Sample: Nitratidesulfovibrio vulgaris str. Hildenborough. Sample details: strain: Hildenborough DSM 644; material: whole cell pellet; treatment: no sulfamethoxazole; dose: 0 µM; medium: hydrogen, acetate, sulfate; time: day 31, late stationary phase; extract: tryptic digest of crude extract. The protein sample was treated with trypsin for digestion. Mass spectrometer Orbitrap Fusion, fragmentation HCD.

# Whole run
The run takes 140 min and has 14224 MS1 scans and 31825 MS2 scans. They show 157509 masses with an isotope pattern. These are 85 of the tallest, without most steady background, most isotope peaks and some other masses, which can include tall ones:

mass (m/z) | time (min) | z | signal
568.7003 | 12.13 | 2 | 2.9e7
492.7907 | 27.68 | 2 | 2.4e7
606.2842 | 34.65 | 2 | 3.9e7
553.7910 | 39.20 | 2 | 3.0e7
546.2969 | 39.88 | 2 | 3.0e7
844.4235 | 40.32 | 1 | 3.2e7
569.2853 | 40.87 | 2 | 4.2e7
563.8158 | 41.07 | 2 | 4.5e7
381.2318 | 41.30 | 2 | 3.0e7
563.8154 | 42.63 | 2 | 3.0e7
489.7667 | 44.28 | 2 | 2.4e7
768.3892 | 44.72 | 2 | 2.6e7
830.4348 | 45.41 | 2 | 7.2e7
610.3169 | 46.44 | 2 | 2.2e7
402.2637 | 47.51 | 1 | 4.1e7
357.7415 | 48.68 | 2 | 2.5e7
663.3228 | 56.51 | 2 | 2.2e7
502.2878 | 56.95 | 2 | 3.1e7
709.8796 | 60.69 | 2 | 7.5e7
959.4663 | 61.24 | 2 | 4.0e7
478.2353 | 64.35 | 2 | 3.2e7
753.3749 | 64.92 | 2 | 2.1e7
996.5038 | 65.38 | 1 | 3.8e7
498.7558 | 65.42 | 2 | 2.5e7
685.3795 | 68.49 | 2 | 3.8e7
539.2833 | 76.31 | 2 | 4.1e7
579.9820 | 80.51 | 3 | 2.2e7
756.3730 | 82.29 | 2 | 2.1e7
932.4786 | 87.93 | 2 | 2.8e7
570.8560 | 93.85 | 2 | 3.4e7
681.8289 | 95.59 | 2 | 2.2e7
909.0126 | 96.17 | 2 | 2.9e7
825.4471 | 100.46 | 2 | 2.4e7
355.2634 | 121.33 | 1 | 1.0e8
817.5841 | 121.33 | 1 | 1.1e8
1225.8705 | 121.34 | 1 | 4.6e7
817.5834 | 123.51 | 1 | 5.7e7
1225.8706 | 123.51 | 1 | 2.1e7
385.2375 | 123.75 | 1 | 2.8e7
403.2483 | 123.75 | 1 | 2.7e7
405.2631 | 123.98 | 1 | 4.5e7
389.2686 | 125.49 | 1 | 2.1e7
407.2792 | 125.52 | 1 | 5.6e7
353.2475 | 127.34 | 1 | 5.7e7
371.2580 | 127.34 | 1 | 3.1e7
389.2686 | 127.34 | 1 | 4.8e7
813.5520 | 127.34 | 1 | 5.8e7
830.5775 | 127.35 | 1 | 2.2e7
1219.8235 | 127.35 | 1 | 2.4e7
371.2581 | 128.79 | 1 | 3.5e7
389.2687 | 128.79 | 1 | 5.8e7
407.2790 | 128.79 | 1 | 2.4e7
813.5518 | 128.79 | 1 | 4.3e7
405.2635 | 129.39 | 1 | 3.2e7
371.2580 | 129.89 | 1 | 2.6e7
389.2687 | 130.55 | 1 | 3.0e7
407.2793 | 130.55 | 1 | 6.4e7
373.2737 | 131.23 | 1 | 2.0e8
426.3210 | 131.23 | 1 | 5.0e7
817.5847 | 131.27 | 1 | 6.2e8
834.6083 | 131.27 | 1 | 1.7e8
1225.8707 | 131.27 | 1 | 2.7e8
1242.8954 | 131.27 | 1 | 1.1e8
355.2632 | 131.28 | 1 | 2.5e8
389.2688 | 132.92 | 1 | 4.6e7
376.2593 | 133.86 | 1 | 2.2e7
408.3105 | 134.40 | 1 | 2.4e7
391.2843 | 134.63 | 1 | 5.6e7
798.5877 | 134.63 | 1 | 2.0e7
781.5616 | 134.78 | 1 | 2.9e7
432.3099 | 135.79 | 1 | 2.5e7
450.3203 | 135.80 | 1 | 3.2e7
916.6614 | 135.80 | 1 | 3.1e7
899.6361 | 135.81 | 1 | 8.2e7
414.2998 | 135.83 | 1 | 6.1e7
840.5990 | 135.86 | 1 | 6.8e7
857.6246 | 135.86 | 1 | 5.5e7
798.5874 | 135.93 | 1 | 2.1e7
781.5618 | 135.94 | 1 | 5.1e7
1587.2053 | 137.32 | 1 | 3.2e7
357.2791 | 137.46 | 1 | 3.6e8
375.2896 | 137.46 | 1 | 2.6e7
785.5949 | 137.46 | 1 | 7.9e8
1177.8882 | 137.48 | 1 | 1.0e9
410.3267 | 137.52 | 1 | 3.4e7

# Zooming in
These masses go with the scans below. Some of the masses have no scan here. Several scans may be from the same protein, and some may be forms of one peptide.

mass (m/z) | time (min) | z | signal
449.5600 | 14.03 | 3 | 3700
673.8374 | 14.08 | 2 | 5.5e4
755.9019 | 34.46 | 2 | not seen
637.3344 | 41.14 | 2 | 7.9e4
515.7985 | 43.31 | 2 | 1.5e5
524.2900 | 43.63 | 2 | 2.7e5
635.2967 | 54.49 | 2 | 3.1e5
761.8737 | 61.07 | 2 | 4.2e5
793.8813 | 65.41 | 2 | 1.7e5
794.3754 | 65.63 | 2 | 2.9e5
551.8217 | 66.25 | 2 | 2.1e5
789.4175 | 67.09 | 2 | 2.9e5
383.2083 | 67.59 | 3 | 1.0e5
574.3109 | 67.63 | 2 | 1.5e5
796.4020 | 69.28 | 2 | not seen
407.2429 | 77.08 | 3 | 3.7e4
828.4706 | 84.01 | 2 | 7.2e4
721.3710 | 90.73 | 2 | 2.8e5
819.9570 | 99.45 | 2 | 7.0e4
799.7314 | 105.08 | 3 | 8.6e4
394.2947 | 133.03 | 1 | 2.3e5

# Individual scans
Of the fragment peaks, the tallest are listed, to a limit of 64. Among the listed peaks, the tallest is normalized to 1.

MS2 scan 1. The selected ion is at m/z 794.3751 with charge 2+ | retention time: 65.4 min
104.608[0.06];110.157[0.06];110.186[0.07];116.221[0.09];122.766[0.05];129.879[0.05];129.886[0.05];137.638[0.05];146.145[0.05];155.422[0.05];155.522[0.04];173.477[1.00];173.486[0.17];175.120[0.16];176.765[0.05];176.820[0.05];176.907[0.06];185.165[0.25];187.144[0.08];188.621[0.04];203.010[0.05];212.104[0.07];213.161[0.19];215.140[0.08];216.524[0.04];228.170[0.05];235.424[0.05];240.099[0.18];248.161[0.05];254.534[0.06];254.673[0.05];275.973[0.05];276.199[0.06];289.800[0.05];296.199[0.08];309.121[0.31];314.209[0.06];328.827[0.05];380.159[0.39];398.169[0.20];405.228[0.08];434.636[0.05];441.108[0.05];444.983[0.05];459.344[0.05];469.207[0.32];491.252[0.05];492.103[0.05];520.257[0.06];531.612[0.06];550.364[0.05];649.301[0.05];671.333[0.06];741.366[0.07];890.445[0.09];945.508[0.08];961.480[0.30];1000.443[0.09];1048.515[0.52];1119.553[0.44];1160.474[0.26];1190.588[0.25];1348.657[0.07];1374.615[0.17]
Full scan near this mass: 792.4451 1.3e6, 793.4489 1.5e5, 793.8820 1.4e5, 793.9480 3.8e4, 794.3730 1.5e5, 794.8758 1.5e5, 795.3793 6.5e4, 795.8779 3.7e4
First choice: VITLC(cam)SGDMGFSATK selected as M+1
Probability correct: 70%
Annotation: 185.17 -> a2; 213.16 -> b2; 248.16 -> y2; 296.20 -> b3-H2O; 314.21 -> b3; 741.37 -> y7; 1000.44 -> y10; 1160.47 -> y11; 1374.62 -> y13

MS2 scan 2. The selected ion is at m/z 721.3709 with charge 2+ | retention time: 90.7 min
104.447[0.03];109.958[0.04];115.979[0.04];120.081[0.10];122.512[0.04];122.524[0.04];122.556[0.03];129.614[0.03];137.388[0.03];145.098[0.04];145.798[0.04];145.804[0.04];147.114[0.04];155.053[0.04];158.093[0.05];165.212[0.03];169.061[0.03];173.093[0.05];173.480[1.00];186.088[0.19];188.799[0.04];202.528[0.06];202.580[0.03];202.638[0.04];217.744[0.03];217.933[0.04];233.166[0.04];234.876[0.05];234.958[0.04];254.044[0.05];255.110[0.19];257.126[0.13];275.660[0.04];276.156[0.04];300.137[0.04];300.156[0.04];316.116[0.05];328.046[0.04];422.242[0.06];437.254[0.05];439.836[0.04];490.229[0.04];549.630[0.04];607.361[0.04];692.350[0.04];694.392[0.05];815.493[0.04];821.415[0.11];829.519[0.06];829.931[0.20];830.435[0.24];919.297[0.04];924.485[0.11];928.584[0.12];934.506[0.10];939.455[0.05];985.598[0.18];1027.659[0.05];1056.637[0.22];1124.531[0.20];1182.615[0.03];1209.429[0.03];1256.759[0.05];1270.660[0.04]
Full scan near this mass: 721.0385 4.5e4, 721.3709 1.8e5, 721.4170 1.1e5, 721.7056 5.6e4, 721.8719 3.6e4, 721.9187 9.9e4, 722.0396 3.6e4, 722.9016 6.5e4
First choice: TASTFLQEFELR
Probability correct: 90%
Annotation: 120.08 -> imm. F; 145.10 -> a2; 158.09 -> y1-NH3; 173.09 -> b2; 490.23 -> b5-H2O; 821.42 -> y6; 934.51 -> y7; 1182.62 -> y9

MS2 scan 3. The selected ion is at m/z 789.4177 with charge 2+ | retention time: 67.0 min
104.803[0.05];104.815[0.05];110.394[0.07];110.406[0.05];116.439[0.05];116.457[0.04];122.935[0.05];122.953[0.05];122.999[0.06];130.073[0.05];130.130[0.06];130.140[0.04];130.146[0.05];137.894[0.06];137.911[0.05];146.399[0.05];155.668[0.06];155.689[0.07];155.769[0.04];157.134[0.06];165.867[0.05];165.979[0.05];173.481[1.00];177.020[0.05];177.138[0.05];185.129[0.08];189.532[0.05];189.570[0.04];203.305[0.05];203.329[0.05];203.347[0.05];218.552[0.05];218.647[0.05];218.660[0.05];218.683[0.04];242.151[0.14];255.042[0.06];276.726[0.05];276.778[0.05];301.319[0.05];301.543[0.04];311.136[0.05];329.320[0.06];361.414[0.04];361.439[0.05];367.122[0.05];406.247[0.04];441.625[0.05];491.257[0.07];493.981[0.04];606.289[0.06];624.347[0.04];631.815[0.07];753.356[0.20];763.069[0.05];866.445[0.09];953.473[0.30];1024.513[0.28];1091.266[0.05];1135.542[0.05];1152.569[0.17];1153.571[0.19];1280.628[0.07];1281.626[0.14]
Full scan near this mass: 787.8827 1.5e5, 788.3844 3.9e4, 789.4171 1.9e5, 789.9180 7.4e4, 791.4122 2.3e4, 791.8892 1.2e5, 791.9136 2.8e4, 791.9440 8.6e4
First choice: ALIQQASLFDQSTR
Probability correct: 99%
Annotation: 157.13 -> a2; 185.13 -> b2; 491.26 -> y4; 606.29 -> y5; 631.82 -> y11-H2O^2+; 753.36 -> y6; 866.45 -> y7; 953.47 -> y8; 1024.51 -> y9; 1135.54 -> y10-NH3; 1152.57 -> y10; 1153.57 -> y10 M+1; 1280.63 -> y11

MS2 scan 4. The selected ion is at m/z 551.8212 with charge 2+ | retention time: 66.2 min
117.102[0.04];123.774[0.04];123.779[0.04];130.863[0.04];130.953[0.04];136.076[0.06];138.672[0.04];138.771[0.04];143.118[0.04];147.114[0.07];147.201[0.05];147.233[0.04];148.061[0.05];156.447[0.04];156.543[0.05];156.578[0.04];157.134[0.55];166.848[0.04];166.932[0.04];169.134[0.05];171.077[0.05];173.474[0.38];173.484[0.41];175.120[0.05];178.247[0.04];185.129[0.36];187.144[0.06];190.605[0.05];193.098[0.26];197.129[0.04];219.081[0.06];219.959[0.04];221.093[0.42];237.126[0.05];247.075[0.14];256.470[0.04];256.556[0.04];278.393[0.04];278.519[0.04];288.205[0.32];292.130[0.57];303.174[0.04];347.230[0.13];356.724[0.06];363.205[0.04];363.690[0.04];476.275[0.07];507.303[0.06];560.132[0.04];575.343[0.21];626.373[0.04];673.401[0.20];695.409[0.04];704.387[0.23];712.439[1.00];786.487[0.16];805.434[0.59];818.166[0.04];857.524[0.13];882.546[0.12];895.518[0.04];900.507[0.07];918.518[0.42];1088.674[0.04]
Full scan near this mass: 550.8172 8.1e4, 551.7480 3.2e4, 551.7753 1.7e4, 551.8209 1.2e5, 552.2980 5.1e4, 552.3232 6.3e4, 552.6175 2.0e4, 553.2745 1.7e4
First choice: ALLTEVESLK
Probability correct: 99%
Annotation: 147.11 -> y1; 157.13 -> a2; 185.13 -> b2; 347.23 -> y3; 476.28 -> y4; 507.30 -> y9-H2O^2+; 575.34 -> y5; 704.39 -> y6; 805.43 -> y7; 900.51 -> y8-H2O; 918.52 -> y8

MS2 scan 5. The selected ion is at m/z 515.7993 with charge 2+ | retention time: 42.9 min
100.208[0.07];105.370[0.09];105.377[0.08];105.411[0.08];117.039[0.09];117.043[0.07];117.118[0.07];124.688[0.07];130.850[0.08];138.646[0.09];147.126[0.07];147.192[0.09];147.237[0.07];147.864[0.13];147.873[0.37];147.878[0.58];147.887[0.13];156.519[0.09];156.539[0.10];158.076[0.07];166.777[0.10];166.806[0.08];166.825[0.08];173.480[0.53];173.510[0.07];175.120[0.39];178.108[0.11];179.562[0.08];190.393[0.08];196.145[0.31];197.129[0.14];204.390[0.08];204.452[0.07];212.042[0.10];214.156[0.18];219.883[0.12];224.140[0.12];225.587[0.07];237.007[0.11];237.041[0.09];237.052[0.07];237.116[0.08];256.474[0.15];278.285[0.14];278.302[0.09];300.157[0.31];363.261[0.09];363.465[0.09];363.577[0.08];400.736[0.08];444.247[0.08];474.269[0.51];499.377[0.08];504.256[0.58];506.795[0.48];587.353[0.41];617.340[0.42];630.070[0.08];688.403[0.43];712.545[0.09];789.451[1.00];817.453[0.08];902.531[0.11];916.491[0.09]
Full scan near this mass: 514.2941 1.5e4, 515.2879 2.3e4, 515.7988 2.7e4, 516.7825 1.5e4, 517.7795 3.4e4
First choice: QLTTLAIDR
Probability correct: 99%
Annotation: 175.12 -> y1; 214.16 -> a2; 224.14 -> b2-H2O; 444.25 -> b4; 474.27 -> y4; 506.80 -> prec-H2O^2+; 587.35 -> y5; 688.40 -> y6; 789.45 -> y7; 902.53 -> y8
Probable second peptide in the scan: IGELIGGSQR/2 at m/z 515.29, with 300.16 -> b3; 504.26 -> y5; 617.34 -> y6; 916.49 -> y9

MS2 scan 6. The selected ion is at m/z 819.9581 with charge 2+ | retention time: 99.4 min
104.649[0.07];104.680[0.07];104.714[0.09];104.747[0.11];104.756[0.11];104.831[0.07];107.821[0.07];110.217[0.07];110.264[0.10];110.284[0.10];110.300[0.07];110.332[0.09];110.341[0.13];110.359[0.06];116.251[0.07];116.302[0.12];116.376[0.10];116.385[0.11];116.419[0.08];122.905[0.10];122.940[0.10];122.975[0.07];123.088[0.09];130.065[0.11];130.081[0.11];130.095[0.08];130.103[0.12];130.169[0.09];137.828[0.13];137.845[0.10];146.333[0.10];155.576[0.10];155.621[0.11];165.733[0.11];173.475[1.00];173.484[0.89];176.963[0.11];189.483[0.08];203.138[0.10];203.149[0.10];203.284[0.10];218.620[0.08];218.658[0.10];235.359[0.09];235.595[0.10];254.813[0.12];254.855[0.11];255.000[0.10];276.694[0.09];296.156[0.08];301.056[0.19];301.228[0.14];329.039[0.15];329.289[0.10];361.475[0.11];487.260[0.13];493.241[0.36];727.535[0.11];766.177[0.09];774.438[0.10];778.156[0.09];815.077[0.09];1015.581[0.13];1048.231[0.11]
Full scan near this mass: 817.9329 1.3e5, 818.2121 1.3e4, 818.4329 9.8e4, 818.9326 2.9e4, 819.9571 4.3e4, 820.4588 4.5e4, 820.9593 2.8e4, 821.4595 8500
First choice: (pyro)-QAINTLIQGSAADIIK
Probability correct: 60%
Annotation: 296.16 -> b3; 493.24 -> b5-H2O; 774.44 -> y8; 1015.58 -> y10

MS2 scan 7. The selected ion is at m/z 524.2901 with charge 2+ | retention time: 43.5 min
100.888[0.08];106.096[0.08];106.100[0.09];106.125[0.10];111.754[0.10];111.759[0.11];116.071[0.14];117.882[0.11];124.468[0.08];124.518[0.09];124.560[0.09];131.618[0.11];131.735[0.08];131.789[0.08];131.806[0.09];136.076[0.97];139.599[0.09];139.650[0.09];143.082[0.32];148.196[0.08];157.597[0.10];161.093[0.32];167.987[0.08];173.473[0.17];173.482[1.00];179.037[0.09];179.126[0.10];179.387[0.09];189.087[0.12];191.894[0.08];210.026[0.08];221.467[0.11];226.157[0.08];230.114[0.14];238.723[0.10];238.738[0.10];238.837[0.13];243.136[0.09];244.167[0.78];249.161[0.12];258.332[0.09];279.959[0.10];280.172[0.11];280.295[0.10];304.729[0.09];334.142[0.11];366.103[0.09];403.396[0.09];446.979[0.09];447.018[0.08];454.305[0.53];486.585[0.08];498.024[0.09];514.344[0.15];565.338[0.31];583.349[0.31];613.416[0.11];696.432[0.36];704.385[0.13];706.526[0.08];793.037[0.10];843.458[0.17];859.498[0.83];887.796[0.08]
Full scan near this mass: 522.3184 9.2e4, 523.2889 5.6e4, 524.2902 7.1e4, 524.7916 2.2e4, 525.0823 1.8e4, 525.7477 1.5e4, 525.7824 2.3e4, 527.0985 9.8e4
First choice: STYLEPLPK
Probability correct: 99%
Annotation: 136.08 -> imm. Y; 161.09 -> a2; 189.09 -> b2; 226.16 -> y2-H2O; 243.14 -> internal LE; 244.17 -> y2; 334.14 -> b3-H2O; 454.31 -> y4; 565.34 -> y5-H2O; 583.35 -> y5; 696.43 -> y6; 859.50 -> y7

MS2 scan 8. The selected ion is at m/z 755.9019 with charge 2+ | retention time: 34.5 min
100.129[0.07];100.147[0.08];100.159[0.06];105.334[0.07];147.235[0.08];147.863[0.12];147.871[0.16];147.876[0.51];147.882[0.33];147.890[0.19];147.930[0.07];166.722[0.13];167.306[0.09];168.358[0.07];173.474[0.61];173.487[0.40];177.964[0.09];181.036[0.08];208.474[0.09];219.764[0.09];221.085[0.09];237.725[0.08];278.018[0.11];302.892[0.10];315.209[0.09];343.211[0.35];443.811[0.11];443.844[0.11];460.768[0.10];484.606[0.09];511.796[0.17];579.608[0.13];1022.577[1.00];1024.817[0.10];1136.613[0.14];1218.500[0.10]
First choice: LSSSNPNLQNIPAR
Probability correct: 60%
Annotation: 343.21 -> y3; 511.80 -> y9^2+; 1022.58 -> y9; 1136.61 -> y10

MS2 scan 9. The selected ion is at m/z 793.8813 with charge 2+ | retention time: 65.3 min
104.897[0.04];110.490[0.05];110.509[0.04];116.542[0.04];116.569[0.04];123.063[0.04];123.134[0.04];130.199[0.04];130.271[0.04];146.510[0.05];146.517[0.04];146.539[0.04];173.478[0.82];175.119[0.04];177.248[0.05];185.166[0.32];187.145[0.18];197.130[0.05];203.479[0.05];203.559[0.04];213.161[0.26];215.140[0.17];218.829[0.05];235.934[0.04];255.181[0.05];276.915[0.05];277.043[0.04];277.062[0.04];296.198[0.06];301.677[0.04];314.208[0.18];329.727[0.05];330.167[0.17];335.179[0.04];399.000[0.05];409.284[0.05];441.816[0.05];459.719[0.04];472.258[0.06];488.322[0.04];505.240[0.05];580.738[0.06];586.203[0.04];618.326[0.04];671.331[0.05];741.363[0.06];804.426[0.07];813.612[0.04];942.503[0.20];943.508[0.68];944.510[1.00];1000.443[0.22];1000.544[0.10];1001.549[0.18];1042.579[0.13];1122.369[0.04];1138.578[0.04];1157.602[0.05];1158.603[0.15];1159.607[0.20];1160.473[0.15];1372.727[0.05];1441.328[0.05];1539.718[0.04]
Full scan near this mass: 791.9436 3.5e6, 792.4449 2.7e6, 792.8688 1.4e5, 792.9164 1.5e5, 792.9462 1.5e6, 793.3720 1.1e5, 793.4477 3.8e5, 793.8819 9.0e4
First choice: VITLC(cam)SGDMGFSATK
Probability correct: 90%
Annotation: 185.17 -> a2; 213.16 -> b2; 296.20 -> b3-H2O; 314.21 -> b3; 409.28 -> b4-H2O; 580.74 -> y11^2+; 741.36 -> y7; 1000.44 -> y10; 1160.47 -> y11

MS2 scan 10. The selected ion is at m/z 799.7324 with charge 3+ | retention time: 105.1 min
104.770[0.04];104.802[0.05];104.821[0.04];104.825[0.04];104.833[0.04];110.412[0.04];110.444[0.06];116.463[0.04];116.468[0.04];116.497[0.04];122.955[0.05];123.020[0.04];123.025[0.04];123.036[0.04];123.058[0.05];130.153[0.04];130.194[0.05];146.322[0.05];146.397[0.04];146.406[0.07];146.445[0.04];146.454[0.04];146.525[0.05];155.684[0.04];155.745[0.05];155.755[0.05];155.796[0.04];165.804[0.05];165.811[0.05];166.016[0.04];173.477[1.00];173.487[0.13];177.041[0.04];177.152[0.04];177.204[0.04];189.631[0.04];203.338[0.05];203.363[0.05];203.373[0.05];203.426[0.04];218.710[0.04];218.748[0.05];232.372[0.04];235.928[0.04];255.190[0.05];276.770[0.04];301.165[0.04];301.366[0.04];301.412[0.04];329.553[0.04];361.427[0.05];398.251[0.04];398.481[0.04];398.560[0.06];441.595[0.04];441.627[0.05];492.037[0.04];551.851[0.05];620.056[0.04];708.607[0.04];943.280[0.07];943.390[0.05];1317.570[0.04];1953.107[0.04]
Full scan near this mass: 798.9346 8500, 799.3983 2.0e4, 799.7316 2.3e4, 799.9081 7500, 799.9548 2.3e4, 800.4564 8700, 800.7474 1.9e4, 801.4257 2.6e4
First choice: unidentified

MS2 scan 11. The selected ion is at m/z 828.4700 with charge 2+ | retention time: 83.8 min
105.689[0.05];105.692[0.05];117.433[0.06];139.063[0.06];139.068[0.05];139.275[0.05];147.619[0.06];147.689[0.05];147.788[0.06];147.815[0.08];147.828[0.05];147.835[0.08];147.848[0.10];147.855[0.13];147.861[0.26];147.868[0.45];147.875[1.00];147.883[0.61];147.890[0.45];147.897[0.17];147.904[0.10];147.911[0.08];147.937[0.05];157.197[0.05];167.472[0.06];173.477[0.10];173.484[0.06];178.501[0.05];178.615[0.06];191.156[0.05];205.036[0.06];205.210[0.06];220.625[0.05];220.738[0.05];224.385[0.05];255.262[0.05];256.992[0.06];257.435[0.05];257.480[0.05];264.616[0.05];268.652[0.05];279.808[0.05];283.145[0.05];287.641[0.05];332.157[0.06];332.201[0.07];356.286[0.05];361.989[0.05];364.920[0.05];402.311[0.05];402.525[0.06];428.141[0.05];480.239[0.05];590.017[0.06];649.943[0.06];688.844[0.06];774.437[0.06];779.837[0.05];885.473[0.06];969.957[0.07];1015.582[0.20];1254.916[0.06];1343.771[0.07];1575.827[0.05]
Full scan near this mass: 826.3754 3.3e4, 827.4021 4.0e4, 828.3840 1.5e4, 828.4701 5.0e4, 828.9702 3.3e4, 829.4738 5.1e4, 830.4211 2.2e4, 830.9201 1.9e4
First choice: QAINTLIQGSAADIIK
Probability correct: 60%
Annotation: 774.44 -> y8; 885.47 -> y9-NH3; 1015.58 -> y10; 1343.77 -> y13

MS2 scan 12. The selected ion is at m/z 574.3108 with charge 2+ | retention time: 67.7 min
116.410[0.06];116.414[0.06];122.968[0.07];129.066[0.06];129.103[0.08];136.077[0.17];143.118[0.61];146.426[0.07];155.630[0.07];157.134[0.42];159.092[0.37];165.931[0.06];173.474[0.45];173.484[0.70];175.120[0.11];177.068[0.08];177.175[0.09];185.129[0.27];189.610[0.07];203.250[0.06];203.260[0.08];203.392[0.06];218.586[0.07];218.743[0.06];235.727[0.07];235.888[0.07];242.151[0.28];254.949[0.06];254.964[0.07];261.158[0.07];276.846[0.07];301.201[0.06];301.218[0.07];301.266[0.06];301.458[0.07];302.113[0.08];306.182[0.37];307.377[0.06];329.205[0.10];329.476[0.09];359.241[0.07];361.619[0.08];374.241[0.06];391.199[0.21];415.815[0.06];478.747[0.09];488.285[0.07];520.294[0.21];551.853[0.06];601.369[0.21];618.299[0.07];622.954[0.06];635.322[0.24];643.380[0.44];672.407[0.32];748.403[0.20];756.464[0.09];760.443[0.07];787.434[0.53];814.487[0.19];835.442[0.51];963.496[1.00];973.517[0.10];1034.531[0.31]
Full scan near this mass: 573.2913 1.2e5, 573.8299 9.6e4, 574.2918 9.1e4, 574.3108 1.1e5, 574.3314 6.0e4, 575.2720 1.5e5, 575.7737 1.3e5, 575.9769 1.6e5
First choice: LAGASLDTLMR
Probability correct: 99%
Annotation: 157.13 -> a2; 175.12 -> y1; 185.13 -> b2; 242.15 -> b3; 520.29 -> y4; 618.30 -> y5-NH3; 635.32 -> y5; 748.40 -> y6; 835.44 -> y7; 963.50 -> y9; 973.52 -> b10; 1034.53 -> y10
Probable second peptide in the scan: SSWDALEAIR/2 at m/z 574.29, with 359.24 -> y3; 488.29 -> y4; 601.37 -> y5; 672.41 -> y6; 787.43 -> y7

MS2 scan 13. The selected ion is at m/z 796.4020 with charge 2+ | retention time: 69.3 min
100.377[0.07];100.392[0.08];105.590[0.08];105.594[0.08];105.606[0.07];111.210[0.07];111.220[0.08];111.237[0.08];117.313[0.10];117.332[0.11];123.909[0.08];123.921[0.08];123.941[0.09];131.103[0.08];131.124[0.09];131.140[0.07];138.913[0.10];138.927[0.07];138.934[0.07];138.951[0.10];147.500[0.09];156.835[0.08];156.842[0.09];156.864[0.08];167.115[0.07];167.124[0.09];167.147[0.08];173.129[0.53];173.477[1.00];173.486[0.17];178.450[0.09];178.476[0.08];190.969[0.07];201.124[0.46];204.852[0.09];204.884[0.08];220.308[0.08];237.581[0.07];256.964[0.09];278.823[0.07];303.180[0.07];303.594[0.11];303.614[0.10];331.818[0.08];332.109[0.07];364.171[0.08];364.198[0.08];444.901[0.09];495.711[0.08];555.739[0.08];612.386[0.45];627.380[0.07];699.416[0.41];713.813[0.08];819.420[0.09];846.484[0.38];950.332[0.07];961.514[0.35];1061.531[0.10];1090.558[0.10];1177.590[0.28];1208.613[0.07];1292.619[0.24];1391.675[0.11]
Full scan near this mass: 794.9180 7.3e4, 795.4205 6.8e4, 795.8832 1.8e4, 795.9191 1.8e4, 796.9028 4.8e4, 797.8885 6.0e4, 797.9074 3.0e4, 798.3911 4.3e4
First choice: SIVDSEDFSPLVQR
Probability correct: 99%
Annotation: 173.13 -> a2; 201.12 -> b2; 303.18 -> y2; 332.11 -> internal DSE; 612.39 -> y5; 699.42 -> y6; 846.48 -> y7; 961.51 -> y8; 1090.56 -> y9; 1177.59 -> y10; 1292.62 -> y11; 1391.68 -> y12

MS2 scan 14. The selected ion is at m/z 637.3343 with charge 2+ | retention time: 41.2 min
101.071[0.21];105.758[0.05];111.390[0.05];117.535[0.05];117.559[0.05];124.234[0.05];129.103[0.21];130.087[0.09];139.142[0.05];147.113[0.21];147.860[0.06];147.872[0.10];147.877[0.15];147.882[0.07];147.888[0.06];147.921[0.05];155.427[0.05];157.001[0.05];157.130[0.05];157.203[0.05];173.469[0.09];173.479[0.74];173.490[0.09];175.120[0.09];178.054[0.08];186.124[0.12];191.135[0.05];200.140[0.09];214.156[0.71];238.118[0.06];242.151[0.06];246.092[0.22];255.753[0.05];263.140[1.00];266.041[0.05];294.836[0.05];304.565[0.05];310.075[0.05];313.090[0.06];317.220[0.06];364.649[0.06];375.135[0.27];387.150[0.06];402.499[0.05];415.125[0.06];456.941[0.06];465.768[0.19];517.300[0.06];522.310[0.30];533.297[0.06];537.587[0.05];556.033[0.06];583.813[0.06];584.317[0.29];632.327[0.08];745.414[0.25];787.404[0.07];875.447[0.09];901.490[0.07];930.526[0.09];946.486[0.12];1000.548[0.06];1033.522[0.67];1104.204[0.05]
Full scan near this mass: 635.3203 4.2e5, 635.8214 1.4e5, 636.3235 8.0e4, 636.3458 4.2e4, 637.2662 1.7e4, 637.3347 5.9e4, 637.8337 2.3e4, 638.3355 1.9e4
First choice: unidentified

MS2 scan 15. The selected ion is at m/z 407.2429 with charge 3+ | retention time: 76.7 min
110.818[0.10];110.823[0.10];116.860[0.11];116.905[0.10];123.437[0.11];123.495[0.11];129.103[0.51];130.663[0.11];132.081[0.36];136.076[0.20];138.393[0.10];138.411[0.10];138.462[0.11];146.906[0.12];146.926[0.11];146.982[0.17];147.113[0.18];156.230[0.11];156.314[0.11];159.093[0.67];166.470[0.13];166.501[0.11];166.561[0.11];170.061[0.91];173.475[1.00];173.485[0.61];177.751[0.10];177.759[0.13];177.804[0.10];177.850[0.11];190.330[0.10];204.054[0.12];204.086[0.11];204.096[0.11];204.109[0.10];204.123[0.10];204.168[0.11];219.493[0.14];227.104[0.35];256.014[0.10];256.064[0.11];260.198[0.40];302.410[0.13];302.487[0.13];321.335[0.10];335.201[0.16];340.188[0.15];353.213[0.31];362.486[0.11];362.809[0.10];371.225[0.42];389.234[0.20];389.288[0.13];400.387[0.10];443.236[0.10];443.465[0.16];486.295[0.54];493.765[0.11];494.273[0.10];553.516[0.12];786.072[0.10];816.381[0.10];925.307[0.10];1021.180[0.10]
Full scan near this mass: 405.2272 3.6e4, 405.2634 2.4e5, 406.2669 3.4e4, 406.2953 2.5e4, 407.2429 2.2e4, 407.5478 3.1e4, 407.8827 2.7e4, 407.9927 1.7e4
First choice: no confident match

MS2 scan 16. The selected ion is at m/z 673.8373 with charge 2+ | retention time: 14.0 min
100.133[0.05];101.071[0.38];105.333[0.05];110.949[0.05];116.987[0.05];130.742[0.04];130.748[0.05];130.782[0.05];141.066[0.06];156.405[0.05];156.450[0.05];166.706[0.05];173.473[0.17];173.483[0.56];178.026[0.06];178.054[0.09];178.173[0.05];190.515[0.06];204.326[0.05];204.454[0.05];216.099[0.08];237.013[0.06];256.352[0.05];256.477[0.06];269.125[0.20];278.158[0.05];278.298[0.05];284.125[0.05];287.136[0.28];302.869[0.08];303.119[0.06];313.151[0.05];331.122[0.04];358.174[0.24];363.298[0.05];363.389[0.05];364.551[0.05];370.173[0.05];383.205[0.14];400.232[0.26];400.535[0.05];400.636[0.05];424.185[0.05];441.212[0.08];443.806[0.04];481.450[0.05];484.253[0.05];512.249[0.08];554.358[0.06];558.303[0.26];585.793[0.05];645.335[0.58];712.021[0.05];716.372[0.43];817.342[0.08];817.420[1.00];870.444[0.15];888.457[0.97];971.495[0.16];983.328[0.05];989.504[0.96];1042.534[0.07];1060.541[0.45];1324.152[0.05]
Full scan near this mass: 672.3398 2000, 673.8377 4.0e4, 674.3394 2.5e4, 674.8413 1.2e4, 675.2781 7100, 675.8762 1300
First choice: ASQATATASGTPQR
Probability correct: 99%
Annotation: 101.07 -> imm. Q; 141.07 -> b2-H2O; 216.10 -> internal SQ; 269.13 -> b3-H2O; 287.14 -> b3; 358.17 -> b4; 383.21 -> y3-NH3; 400.23 -> y3; 441.21 -> b5-H2O; 484.25 -> y4-NH3; 512.25 -> b6-H2O; 558.30 -> y5; 645.34 -> y6; 716.37 -> y7; 817.42 -> y8; 870.44 -> y9-H2O; 888.46 -> y9; 971.50 -> y10-H2O; 989.50 -> y10; 1042.53 -> y11-H2O; 1060.54 -> y11

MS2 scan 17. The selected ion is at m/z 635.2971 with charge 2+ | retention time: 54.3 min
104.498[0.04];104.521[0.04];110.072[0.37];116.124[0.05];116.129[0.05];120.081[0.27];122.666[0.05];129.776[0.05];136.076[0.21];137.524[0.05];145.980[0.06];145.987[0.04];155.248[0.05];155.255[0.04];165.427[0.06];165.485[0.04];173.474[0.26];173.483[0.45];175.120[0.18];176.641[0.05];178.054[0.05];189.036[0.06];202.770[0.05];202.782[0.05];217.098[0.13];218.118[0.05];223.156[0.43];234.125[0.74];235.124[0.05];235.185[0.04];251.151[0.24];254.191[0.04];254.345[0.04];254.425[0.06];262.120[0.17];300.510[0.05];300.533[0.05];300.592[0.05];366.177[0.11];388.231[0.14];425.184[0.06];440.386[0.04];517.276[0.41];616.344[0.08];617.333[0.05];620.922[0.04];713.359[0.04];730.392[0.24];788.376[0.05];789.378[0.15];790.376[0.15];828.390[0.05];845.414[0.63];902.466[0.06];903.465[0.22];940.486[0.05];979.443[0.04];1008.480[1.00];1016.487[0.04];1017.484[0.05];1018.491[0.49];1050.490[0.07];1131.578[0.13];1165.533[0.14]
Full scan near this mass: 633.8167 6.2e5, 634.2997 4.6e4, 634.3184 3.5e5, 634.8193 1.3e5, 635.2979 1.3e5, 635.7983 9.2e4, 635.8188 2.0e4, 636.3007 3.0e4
First choice: NFYDNVEAAAR
Probability correct: 99%
Annotation: 120.08 -> imm. F; 136.08 -> imm. Y; 175.12 -> y1; 234.13 -> a2; 262.12 -> b2; 388.23 -> y4; 425.18 -> b3; 517.28 -> y5; 616.34 -> y6; 713.36 -> y7-NH3; 730.39 -> y7; 828.39 -> y8-NH3; 845.41 -> y8; 1008.48 -> y9

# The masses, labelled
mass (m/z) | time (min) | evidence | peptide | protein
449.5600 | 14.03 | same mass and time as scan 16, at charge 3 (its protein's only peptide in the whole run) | ASQATATASGTPQR | Glycosyl transferase, family 39 (A0A0H3A979) (rests on one peptide)
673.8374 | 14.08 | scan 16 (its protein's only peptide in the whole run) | ASQATATASGTPQR | Glycosyl transferase, family 39 (A0A0H3A979) (rests on one peptide)
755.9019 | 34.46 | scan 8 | LSSSNPNLQNIPAR (uncertain) | polA, if the peptide is right
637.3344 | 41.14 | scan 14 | unknown | -
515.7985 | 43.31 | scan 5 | QLTTLAIDR | polA
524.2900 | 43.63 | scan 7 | STYLEPLPK | polA
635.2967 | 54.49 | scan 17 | NFYDNVEAAAR | polA
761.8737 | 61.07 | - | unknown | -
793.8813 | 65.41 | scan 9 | VITLC(cam)SGDMGFSATK | serS
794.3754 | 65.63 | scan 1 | VITLC(cam)SGDMGFSATK selected as M+1 (uncertain) | serS, if the peptide is right
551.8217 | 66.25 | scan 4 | ALLTEVESLK | serS
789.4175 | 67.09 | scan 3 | ALIQQASLFDQSTR | polA
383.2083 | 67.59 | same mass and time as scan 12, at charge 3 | LAGASLDTLMR | polA
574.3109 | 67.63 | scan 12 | LAGASLDTLMR | polA
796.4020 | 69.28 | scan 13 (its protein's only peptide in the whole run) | SIVDSEDFSPLVQR | HD domain protein (Q72CC7) (rests on one peptide)
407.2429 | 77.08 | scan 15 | unknown | -
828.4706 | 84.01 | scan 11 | QAINTLIQGSAADIIK (uncertain) | polA, if the peptide is right
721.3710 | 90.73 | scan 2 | TASTFLQEFELR | polA
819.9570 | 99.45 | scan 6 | (pyro)-QAINTLIQGSAADIIK (uncertain) | polA, if the peptide is right
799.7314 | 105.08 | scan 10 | unknown | -
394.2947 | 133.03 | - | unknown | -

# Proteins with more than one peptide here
- Scans 2, 3, 5, 7, 12 and 17: 6 peptides of DNA polymerase I (polA, Q72ES3). These scans cover residues 247-255, 273-284, 434-447, 601-611, 722-730 and 883-893 of its 1015 residues. Scans 6, 8 and 11 may belong here too.
- Scans 4 and 9: 2 peptides of Serine--tRNA ligase (serS, Q72FH6). These scans cover residues 39-48 and 318-332 of its 424 residues. Scan 1 may belong here too.